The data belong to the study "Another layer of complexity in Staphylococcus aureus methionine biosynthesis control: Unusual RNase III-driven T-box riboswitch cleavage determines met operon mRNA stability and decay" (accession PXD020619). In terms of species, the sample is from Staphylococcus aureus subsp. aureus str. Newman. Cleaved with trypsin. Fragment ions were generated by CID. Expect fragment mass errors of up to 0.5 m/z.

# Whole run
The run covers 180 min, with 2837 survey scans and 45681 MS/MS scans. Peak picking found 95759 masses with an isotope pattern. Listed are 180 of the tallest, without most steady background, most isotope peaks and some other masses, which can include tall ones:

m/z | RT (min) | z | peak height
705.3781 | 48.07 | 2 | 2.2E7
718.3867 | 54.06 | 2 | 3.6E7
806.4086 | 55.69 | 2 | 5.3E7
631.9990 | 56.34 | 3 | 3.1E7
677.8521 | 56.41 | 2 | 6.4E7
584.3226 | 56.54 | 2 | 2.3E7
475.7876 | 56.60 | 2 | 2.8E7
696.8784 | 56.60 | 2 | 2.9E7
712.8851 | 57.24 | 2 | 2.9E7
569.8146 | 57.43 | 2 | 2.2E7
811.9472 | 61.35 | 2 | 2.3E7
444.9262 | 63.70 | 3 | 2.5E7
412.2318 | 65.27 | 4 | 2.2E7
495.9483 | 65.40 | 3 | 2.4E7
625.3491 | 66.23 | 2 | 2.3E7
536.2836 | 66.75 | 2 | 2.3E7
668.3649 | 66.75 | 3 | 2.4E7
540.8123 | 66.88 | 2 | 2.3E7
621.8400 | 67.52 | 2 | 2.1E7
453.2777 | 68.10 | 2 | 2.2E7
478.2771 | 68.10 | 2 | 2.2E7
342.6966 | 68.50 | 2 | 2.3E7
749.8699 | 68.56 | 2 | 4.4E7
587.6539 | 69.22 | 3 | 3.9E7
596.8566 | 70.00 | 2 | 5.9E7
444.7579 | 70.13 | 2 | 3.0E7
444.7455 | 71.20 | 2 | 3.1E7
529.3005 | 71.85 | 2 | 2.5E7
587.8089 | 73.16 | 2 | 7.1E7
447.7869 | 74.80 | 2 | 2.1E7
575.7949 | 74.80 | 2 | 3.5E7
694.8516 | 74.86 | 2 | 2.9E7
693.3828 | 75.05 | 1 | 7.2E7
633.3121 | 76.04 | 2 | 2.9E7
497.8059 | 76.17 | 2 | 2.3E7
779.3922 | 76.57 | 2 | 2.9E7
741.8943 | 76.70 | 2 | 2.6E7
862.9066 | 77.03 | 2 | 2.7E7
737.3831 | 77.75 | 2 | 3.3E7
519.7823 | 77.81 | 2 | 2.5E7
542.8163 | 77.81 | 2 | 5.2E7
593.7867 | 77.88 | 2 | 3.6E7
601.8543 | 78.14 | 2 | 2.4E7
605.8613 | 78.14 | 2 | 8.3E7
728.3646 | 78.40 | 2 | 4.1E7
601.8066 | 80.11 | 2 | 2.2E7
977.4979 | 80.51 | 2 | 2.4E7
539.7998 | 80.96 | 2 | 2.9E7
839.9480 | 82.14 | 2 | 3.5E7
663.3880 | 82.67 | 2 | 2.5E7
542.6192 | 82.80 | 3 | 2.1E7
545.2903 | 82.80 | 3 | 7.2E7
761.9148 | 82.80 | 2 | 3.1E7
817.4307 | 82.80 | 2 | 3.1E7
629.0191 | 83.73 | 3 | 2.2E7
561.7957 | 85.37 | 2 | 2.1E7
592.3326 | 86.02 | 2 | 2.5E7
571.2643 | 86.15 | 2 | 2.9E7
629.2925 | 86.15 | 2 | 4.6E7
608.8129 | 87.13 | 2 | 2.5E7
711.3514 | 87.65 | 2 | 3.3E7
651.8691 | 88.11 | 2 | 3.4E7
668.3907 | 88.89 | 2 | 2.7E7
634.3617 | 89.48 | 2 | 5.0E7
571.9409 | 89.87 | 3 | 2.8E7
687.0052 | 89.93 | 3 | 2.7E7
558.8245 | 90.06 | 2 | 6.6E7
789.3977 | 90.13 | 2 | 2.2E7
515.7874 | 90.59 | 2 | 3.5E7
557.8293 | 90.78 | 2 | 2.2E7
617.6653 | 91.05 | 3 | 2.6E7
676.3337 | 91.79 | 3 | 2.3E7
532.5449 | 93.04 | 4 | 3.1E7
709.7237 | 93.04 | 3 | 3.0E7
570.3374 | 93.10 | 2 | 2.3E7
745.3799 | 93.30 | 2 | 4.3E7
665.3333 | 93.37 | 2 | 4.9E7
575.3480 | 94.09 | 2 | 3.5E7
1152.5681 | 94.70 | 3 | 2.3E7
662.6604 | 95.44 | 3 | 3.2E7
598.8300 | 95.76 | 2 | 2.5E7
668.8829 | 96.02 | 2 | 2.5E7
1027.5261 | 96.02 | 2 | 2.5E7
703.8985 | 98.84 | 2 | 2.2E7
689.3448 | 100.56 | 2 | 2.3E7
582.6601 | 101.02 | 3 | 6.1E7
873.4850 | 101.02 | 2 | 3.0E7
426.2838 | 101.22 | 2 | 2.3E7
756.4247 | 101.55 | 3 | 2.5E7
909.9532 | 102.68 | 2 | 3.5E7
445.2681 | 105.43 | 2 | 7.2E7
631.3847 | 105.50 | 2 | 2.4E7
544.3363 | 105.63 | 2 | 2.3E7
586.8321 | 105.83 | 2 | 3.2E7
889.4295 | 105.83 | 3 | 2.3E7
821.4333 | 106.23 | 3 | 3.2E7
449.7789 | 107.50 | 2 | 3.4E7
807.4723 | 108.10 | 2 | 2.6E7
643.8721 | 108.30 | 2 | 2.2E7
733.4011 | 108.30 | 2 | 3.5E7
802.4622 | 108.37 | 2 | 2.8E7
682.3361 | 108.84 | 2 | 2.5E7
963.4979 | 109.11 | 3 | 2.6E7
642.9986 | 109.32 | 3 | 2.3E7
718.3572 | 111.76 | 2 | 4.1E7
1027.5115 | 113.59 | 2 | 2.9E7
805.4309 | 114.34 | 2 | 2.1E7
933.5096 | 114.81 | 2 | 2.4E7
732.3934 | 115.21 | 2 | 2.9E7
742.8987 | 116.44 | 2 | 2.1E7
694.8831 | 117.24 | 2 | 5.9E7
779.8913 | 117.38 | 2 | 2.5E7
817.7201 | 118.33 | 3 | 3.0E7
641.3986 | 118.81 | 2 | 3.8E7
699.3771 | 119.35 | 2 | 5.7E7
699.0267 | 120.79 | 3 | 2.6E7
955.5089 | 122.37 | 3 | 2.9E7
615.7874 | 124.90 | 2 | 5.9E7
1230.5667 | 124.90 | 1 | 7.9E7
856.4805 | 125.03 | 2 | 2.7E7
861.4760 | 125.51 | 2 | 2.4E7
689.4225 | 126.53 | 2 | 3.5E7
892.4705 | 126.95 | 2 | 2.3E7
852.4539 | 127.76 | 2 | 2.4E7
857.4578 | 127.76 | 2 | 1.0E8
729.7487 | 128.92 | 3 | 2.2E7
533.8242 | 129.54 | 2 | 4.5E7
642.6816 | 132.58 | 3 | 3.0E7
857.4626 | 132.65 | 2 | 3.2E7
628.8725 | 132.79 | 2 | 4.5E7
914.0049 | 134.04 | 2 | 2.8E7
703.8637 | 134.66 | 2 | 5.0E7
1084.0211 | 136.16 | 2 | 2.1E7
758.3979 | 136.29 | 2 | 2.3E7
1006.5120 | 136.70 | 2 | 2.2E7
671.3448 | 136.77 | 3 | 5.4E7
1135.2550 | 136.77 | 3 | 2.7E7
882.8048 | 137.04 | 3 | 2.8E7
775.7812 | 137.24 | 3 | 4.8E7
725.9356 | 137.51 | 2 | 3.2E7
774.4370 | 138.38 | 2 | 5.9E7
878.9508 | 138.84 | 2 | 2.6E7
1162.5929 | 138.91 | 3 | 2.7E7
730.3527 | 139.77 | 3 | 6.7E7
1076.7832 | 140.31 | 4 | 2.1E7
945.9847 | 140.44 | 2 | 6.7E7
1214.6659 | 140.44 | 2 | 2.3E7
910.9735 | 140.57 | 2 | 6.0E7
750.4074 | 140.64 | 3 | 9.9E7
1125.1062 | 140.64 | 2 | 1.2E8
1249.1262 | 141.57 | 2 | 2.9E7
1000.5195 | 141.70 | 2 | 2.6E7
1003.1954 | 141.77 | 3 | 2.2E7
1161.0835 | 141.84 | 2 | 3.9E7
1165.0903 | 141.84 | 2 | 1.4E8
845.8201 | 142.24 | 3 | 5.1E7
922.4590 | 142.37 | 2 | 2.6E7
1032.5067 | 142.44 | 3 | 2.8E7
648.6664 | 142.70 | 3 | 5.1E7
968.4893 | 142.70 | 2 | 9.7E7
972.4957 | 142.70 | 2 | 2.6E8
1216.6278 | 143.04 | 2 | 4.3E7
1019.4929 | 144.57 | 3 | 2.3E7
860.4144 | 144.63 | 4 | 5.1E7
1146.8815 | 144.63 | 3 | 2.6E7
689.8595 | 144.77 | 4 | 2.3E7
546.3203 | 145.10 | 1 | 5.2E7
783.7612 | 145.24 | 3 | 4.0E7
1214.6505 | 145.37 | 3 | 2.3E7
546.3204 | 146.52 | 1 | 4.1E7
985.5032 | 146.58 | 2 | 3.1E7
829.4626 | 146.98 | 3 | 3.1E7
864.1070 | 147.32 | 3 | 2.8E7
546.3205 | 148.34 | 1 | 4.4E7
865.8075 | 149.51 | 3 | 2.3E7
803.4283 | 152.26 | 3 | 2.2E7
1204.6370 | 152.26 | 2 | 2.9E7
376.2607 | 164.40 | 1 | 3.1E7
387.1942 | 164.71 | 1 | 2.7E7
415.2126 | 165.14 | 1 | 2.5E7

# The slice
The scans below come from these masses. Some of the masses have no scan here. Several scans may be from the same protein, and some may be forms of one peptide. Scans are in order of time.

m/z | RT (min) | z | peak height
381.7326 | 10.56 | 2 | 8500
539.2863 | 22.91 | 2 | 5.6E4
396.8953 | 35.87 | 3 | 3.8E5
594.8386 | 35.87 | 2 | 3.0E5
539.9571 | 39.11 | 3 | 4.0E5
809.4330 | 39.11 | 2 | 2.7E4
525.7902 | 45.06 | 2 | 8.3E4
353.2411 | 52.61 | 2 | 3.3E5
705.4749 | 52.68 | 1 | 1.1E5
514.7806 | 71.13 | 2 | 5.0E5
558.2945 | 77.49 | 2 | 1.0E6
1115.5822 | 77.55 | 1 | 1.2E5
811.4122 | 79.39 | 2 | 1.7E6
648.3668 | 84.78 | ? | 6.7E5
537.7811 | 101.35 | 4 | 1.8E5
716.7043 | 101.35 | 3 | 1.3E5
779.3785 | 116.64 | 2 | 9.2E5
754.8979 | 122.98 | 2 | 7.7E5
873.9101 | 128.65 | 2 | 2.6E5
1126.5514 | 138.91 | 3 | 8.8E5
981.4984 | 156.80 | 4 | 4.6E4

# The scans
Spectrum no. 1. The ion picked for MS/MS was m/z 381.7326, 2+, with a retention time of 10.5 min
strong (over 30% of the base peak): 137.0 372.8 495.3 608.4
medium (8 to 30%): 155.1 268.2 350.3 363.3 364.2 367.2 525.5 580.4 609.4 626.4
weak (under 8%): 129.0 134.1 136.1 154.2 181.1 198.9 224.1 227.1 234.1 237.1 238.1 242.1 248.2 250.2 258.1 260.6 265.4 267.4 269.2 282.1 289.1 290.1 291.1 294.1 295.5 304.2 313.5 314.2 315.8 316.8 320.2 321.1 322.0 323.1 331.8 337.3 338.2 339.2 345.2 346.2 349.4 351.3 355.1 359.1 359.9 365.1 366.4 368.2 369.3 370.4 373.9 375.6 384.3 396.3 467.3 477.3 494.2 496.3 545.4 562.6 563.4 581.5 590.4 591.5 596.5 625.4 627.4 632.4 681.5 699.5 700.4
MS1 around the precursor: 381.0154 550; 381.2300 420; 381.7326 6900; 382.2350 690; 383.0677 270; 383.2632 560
Fragment ions:
155.1	y1 +K[+8.0142]
268.2	y2 +I
339.2	y3 +A
525.5	y5 +GE
346.2	y6(2+) +R[+10.0083]
238.1	b2 +AR[+10.0083]
495.3	b5 +GEA
608.4	b6 +I
137.0	y1-H2O
250.2	y2-H2O
477.3	b5-H2O
590.4	b6-H2O
396.3	a4
580.4	a6
372.8	prec-H2O(2+)
496.3	b5 iso1
609.4	b6 iso1
Possible identities: {"AR[+10.0083]GEAIK[+8.0142]": "secure"}
From: Ribonucleoside-diphosphate reductase (nrdE, A0A0H3KF30)

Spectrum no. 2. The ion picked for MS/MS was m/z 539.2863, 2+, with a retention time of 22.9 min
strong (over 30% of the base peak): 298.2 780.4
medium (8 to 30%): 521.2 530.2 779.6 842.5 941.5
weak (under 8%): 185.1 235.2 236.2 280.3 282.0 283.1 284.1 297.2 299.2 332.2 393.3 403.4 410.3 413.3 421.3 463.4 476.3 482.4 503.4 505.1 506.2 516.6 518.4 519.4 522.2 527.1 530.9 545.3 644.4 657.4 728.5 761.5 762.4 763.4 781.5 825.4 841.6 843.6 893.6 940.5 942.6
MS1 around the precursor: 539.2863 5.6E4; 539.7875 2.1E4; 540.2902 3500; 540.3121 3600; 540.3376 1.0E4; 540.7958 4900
Fragment ions:
185.1	y1 +R[+10.0083]
298.2	y2 +L
657.4	y5 +DED
728.5	y6 +A
842.5	y7 +N
941.5	y8 +V
236.2	b2 +K[+8.0142]V
780.4	b7
280.3	y2-H2O
518.4	b5-H2O
762.4	b7-H2O
530.2	prec-H2O(2+)
781.5	b7 iso1
843.6	y7 iso1
942.6	y8 iso1
Possible identities: {"K[+8.0142]VNADEDLR[+10.0083]": "secure"}
From: Ribonucleoside-diphosphate reductase (nrdE, A0A0H3KF30)

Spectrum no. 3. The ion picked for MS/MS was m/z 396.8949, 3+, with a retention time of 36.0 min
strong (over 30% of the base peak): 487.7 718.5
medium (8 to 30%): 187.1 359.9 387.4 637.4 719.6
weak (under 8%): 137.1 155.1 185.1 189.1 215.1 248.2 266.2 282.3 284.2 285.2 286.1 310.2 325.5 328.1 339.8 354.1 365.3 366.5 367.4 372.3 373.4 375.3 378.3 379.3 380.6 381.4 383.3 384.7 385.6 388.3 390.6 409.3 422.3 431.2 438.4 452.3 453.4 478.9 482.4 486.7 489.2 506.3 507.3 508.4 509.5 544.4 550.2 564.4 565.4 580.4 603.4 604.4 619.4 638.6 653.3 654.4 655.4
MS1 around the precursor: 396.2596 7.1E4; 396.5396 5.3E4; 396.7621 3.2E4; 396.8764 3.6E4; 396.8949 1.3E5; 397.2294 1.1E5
Fragment ions:
155.1	y1 +K[+8.0142]
431.2	y7(2+)
487.7	y8(2+) +L
544.4	y9(2+) +L
215.1	b2 +TL
137.1	y1-H2O
187.1	a2
Possible identities: {"TLLEQR[+10.0083]PEGK[+8.0142]": "secure"}
From: L-lactate dehydrogenase 1 (ldh1, A6QDL6)

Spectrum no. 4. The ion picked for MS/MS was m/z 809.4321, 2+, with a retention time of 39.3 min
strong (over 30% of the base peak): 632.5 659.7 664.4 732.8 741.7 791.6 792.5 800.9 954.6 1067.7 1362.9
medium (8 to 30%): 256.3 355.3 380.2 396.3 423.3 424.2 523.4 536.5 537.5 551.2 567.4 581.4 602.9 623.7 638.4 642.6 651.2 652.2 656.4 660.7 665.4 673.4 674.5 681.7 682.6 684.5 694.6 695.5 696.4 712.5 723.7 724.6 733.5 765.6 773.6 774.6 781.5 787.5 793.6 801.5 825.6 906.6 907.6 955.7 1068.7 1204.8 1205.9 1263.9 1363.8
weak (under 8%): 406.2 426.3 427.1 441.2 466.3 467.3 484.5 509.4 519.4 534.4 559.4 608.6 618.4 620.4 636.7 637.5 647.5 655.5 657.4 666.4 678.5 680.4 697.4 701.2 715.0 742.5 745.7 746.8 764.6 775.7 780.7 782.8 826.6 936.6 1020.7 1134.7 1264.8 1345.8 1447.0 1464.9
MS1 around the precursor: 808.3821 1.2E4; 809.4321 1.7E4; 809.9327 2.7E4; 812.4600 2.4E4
Fragment ions:
256.3	y2 +TK[+8.0142]
355.3	y3 +V
484.5	y4 +E
712.5	y6 +NN
825.6	y7 +L
954.6	y8 +E
1067.7	y9 +I
1204.8	y10 +H
602.9	y10(2+)
659.7	y11(2+) +N
741.7	y12(2+) +Y
664.4	b5
906.6	b7 +EL
1020.7	b8 +N
1134.7	b9 +N
1263.9	b10 +E
632.5	b10(2+)
1362.9	b11 +V
581.4	y5-NH3
936.6	y8-H2O
1464.9	y12-NH3
396.3	b3-H2O
534.4	b4-NH3
647.5	b5-NH3
1345.8	b11-NH3
523.4	a4
765.6	a6
732.8	b12(2+) or y12-H2O(2+)
800.9	prec-H2O(2+)
665.4	b5 iso1
826.6	y7 iso1
955.7	y8 iso1
1068.7	y9 iso1
1205.9	y10 iso1
1264.8	b10 iso1
1363.8	b11 iso1
Possible identities: {"K[+8.0142]YNHIELNNEVTK[+8.0142]": "secure"}
From: Ribonucleoside-diphosphate reductase (nrdE, A0A0H3KF30)

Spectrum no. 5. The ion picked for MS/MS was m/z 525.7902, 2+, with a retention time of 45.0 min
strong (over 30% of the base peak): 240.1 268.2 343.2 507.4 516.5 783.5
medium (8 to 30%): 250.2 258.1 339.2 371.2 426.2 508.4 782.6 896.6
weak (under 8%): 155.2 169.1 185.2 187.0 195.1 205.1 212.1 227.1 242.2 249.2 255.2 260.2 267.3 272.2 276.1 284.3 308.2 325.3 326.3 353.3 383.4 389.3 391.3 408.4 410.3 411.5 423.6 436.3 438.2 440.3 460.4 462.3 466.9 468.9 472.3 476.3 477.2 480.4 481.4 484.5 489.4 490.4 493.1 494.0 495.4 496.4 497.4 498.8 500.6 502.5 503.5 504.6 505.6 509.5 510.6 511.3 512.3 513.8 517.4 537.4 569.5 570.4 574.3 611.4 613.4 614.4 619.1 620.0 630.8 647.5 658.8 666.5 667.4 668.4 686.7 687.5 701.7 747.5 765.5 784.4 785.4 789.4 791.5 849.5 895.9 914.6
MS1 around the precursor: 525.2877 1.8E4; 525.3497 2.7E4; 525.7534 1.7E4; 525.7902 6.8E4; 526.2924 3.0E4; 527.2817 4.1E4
Fragment ions:
155.2	y1 +K[+8.0142]
268.2	y2 +L
258.1	y4(2+) +MD
613.4	y5 +V
785.4	y7 +GD
438.2	b4
537.4	b5 +V
668.4	b6 +M
783.5	b7 +D
896.6	b8 +L
250.2	y2-H2O
497.4	y4-NH3
410.3	a4
516.5	prec-H2O(2+)
614.4	y5 iso1
784.4	b7 iso1
Possible identities: {"VR[+10.0083]GDVMDLK[+8.0142]": "secure"}
From: L-lactate dehydrogenase 1 (ldh1, A6QDL6)

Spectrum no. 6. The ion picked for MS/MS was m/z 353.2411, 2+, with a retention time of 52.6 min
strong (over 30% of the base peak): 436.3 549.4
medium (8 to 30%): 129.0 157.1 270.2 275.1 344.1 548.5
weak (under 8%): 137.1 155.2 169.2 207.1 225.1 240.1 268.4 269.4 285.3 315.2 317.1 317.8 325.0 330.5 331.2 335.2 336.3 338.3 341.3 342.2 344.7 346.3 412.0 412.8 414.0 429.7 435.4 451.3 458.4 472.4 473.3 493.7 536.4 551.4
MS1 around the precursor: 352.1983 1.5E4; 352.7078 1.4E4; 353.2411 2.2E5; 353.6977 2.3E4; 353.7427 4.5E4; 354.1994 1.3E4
Fragment ions:
436.3	y4
549.4	y5 +L
275.1	y5(2+)
157.1	b2 +GV
270.2	b3 +L
551.4	b6 +PIA
129.0	a2
344.1	prec-H2O(2+)
Possible identities: {"GVLPIAK[+8.0142]": "probable"}
From: Ribonucleoside-diphosphate reductase (nrdE, A0A0H3KF30)

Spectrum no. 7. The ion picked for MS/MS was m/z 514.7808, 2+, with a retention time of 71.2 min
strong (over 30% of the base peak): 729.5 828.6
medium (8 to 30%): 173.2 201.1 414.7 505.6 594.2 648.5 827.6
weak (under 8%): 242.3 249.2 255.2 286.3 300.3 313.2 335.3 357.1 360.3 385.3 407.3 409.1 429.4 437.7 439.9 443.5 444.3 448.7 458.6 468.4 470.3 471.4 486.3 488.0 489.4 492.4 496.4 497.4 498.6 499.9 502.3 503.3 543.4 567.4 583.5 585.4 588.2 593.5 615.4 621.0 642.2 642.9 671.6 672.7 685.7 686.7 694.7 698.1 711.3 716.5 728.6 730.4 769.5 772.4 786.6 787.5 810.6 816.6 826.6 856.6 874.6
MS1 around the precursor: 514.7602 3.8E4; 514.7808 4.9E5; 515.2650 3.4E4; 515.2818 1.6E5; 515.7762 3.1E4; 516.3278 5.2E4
Fragment ions:
313.2	y3 +ASK[+8.0142]
444.3	y4 +M
543.4	y5 +V
729.5	y7 +GE
828.6	y8 +V
414.7	y8(2+)
201.1	b2 +SI
300.3	b3 +V
486.3	b5 +GE
585.4	b6 +V
716.5	b7 +M
567.4	b6-H2O
769.5	b8-H2O
173.2	a2
505.6	prec-H2O(2+)
730.4	y7 iso1
Possible identities: {"SIVGEVMASK[+8.0142]": "secure"}
From: L-lactate dehydrogenase 1 (ldh1, A6QDL6)

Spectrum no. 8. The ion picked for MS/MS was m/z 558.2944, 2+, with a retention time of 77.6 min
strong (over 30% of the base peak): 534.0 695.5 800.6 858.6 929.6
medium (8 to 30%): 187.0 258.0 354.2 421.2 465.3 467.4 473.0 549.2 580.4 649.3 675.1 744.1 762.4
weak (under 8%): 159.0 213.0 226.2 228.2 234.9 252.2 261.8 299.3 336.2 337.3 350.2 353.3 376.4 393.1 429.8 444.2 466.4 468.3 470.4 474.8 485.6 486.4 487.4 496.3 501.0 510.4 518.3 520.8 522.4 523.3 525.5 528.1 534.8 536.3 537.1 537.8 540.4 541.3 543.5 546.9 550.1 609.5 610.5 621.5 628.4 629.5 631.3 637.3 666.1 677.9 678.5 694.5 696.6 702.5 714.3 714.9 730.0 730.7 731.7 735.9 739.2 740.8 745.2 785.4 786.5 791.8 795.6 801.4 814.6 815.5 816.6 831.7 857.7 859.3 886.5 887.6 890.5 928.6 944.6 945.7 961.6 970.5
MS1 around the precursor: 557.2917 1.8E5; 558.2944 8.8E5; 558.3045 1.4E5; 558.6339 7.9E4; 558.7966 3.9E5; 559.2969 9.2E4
Fragment ions:
226.2	y2 +AK[+8.0142]
354.2	y3 +Q
467.4	y4 +I
580.4	y5 +I
695.5	y6 +D
858.6	y7 +Y
929.6	y8 +A
465.3	y8(2+)
187.0	b2 +DA
258.0	b3 +A
421.2	b4 +Y
536.3	b5 +D
649.3	b6 +I
762.4	b7 +I
890.5	b8 +Q
961.6	b9 +A
336.2	y3-H2O
337.3	y3-NH3
518.3	b5-H2O
631.3	b6-H2O
159.0	a2
393.1	a4
549.2	prec-H2O(2+)
468.3	y4 iso1
537.1	b5 iso1
696.6	y6 iso1
Possible identities: {"DAAYDIIQAK[+8.0142]": "secure"}
From: L-lactate dehydrogenase 1 (ldh1, A6QDL6)

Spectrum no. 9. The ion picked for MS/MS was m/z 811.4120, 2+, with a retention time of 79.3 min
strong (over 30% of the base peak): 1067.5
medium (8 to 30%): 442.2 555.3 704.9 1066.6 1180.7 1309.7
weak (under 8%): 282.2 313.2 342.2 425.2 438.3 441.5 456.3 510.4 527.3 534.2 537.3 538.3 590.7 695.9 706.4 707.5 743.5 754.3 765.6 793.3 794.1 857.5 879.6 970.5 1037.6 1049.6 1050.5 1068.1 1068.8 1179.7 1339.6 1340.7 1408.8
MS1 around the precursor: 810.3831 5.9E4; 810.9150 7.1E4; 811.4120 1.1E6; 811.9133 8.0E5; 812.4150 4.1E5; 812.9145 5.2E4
Fragment ions:
1067.5	y9
1180.7	y10 +I
590.7	y10(2+)
1309.7	y11 +E
1408.8	y12 +V
704.9	y12(2+)
313.2	b3 +NVV
442.2	b4 +E
555.3	b5 +I
537.3	b5-H2O
538.3	b5-NH3
527.3	a5
Possible identities: {"NVVEIPLNDEEQSK[+8.0142]": "secure"}
From: L-lactate dehydrogenase 1 (ldh1, A6QDL6)

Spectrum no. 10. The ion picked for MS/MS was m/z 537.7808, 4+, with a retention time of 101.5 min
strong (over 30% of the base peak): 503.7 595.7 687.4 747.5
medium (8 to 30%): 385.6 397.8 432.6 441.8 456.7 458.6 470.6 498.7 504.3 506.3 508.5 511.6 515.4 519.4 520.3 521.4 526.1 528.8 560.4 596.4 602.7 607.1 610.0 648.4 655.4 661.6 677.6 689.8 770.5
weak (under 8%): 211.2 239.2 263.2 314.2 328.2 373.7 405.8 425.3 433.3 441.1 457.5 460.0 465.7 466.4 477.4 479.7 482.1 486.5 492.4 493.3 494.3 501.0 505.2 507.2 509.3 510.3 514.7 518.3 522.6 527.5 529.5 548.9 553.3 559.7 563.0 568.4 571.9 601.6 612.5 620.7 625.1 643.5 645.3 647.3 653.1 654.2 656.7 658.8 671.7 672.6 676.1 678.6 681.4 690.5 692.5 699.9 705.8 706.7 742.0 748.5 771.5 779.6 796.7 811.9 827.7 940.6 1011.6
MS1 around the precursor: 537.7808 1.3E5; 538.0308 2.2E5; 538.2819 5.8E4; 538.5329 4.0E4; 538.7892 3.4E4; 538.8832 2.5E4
Fragment ions:
477.4	y3 +WK[+8.0142]K[+8.0142]
503.7	y8(2+)
560.4	y9(2+) +I
595.7	y10(2+) +A
397.8	y10(3+)
661.6	y11(2+) +M
689.8	y12(2+) +G
747.5	y13(2+) +D
498.7	y13(3+)
508.5	b4
655.4	b5 +F
515.4	b9(2+)
506.3	b9-H2O(2+)
509.3	b4 iso1
Possible identities: {"VR[+10.0083]ELFDGMAIPTSEDWK[+8.0142]K[+8.0142]": "secure"}
From: Ribonucleoside-diphosphate reductase (nrdE, A0A0H3KF30)

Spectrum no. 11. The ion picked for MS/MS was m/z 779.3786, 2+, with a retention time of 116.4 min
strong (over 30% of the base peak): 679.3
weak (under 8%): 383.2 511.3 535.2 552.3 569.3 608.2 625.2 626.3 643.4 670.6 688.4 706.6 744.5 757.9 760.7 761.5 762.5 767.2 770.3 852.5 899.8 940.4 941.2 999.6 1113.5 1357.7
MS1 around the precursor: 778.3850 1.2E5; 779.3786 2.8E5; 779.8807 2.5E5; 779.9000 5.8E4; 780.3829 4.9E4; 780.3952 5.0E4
Fragment ions:
852.5	y8
1113.5	y10 +NF
1357.7	y12 +PF
679.3	y12(2+)
706.6	b6
670.6	y12-H2O(2+)
688.4	b6-H2O
Possible identities: {"SIPFNFASYMSASK[+8.0142]": "probable"}
From: Ribonucleoside-diphosphate reductase (nrdE, A0A0H3KF30)

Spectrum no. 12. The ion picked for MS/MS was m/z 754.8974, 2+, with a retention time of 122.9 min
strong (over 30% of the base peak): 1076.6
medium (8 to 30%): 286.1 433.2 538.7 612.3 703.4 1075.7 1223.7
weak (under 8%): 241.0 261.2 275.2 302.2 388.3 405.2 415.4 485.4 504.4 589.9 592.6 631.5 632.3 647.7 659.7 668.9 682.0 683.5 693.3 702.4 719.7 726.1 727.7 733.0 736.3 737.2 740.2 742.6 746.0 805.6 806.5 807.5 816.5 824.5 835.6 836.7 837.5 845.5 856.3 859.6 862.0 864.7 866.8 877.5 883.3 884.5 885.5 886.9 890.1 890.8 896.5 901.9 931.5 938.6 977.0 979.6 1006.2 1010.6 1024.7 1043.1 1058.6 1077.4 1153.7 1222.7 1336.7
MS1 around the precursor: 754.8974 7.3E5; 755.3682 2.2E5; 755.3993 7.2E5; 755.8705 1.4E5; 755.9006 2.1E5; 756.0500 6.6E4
Fragment ions:
485.4	y4
632.3	y5 +F
703.4	y6 +A
816.5	y7 +I
979.6	y8 +Y
1076.6	y9 +P
538.7	y9(2+)
1223.7	y10 +F
612.3	y10(2+)
668.9	y11(2+) +L
286.1	b3 +TAL
433.2	b4 +F
806.5	b7 +PYI
877.5	b8 +A
1024.7	b9 +F
1058.6	y9-H2O
415.4	b4-H2O
859.6	b8-H2O
405.2	a4
746.0	prec-H2O(2+)
807.5	b7 iso1
Possible identities: {"TALFPYIAFENSK[+8.0142]": "secure"}
From: Uncharacterized protein (NWMN_2491, A0A0H3KAK6)

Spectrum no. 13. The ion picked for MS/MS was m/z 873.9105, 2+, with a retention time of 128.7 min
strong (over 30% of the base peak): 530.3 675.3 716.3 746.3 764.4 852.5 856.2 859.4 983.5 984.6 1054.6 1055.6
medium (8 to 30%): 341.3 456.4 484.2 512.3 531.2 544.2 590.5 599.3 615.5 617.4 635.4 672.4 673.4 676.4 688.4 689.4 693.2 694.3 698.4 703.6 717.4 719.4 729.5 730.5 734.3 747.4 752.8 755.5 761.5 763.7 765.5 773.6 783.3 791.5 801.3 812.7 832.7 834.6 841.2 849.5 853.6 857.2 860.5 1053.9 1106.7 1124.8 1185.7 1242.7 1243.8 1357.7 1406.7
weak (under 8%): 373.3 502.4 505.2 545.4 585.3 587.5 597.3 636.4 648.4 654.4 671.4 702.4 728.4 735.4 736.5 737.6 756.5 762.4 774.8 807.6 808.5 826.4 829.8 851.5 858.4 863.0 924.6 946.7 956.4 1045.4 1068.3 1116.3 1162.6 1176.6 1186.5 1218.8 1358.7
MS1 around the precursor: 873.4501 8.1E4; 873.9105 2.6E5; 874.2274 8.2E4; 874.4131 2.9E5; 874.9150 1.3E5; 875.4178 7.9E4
Fragment ions:
341.3	y2 +WK[+8.0142]
456.4	y3 +D
585.3	y4 +E
672.4	y5 +S
983.5	y8 +IPT
1054.6	y9 +A
1185.7	y10 +M
1242.7	y11 +G
1357.7	y12 +D
505.2	b4
693.2	b6 +GM
764.4	b7 +A
1162.6	b11
1406.7	b13 +ED
654.4	y5-H2O
544.2	b5-H2O
675.3	b6-H2O
746.3	b7-H2O
859.4	b8-H2O
956.4	b9-H2O
736.5	a7
849.5	a8
545.4	b5-H2O iso1
673.4	y5 iso1
676.4	b6-H2O iso1
694.3	b6 iso1
747.4	b7-H2O iso1
765.5	b7 iso1
860.5	b8-H2O iso1
984.6	y8 iso1
1055.6	y9 iso1
1186.5	y10 iso1
1243.8	y11 iso1
1358.7	y12 iso1
Possible identities: {"ELFDGMAIPTSEDWK[+8.0142]": "secure"}
From: Ribonucleoside-diphosphate reductase (nrdE, A0A0H3KF30)

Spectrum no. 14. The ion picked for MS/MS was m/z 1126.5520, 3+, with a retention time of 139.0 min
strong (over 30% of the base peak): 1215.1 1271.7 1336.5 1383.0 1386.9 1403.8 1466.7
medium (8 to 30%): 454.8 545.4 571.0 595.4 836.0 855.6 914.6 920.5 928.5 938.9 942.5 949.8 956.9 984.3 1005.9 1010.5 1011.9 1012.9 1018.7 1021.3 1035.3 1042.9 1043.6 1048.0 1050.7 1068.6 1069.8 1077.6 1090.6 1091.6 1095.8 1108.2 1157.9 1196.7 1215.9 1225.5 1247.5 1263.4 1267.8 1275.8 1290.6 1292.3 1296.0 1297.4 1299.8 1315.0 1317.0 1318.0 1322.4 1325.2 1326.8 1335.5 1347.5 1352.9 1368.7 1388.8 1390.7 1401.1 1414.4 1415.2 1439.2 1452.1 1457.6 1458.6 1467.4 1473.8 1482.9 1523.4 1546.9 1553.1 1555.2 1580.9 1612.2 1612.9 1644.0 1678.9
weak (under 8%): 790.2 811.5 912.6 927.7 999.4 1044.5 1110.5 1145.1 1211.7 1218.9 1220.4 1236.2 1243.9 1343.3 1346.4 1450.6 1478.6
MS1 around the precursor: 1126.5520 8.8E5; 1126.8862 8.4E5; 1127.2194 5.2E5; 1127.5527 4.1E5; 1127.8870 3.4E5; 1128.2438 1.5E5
Fragment ions:
920.5	y7
571.0	y9(2+) +YG
1482.9	y12 +IND
956.9	y16(2+)
1021.3	y17(2+) +Q
1077.6	y18(2+) +L
1215.1	y20(2+) +FQ
1271.7	y21(2+) +I
1336.5	y22(2+) +E
1386.9	y23(2+) +T
1466.7	y24(2+) +C[+57.0215]
1523.4	y25(2+) +L
545.4	y4-H2O
1110.5	b19-H2O(2+)
1220.4	b21-H2O(2+)
Possible identities: {"MSNLC[+57.0215]TEIFQLQETSIINDYGIEDEIK[+8.0142]R[+10.0083]": "probable"}
From: Ribonucleoside-diphosphate reductase (nrdE, A0A0H3KF30)

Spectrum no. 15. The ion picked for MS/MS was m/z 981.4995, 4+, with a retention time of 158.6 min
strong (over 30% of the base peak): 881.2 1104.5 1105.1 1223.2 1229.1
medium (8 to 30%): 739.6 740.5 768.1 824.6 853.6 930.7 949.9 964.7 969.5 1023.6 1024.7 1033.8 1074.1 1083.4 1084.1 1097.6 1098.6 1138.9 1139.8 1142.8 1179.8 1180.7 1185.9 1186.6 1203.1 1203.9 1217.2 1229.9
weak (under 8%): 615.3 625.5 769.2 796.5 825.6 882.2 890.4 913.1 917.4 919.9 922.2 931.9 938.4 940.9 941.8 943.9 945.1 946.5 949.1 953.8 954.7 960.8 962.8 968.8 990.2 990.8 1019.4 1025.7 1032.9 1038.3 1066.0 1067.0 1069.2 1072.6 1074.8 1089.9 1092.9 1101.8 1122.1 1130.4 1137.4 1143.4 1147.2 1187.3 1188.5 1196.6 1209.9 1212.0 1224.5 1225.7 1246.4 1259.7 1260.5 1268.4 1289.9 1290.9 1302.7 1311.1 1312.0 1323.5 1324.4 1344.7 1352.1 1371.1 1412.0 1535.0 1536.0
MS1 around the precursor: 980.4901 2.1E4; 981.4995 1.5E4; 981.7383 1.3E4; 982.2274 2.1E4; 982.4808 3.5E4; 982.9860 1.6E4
Fragment ions: no assignments
Possible identities: not identified

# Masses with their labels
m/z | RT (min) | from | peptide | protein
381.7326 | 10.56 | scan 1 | AR[+10.0083]GEAIK[+8.0142] | nrdE
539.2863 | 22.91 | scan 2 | K[+8.0142]VNADEDLR[+10.0083] | nrdE
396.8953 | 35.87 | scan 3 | TLLEQR[+10.0083]PEGK[+8.0142] | ldh1
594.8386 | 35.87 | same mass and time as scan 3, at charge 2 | TLLEQR[+10.0083]PEGK[+8.0142] | ldh1
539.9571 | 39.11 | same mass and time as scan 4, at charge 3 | K[+8.0142]YNHIELNNEVTK[+8.0142] | nrdE
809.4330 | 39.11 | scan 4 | K[+8.0142]YNHIELNNEVTK[+8.0142] | nrdE
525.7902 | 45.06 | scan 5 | VR[+10.0083]GDVMDLK[+8.0142] | ldh1
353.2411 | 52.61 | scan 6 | GVLPIAK[+8.0142] | nrdE
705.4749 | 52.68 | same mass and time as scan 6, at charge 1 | GVLPIAK[+8.0142] | nrdE
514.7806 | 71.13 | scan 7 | SIVGEVMASK[+8.0142] | ldh1
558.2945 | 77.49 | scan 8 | DAAYDIIQAK[+8.0142] | ldh1
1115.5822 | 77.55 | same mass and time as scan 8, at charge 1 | DAAYDIIQAK[+8.0142] | ldh1
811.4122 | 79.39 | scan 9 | NVVEIPLNDEEQSK[+8.0142] | ldh1
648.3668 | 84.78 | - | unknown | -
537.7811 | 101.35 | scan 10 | VR[+10.0083]ELFDGMAIPTSEDWK[+8.0142]K[+8.0142] | nrdE
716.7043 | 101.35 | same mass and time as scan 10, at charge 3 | VR[+10.0083]ELFDGMAIPTSEDWK[+8.0142]K[+8.0142] | nrdE
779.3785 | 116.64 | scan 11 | SIPFNFASYMSASK[+8.0142] | nrdE
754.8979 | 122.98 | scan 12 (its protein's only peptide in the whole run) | TALFPYIAFENSK[+8.0142] | Uncharacterized protein (A0A0H3KAK6) (rests on one peptide)
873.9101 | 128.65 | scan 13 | ELFDGMAIPTSEDWK[+8.0142] | nrdE
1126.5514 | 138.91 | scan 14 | MSNLC[+57.0215]TEIFQLQETSIINDYGIEDEIK[+8.0142]R[+10.0083] | nrdE
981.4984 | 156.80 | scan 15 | unknown | -

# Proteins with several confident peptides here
- Scans 1, 2, 4, 6, 10, 11, 13 and 14: 8 peptides of Ribonucleoside-diphosphate reductase (nrdE, A0A0H3KF30). These scans cover residues 25-37, 104-117, 226-232, 240-246, 284-292, 396-423 and 561-578 of its 718 residues.
- Scans 3, 5, 7, 8 and 9: 5 peptides of L-lactate dehydrogenase 1 (ldh1, A6QDL6). These scans cover residues 44-52, 105-114, 199-208, 220-229 and 285-298 of its 317 residues.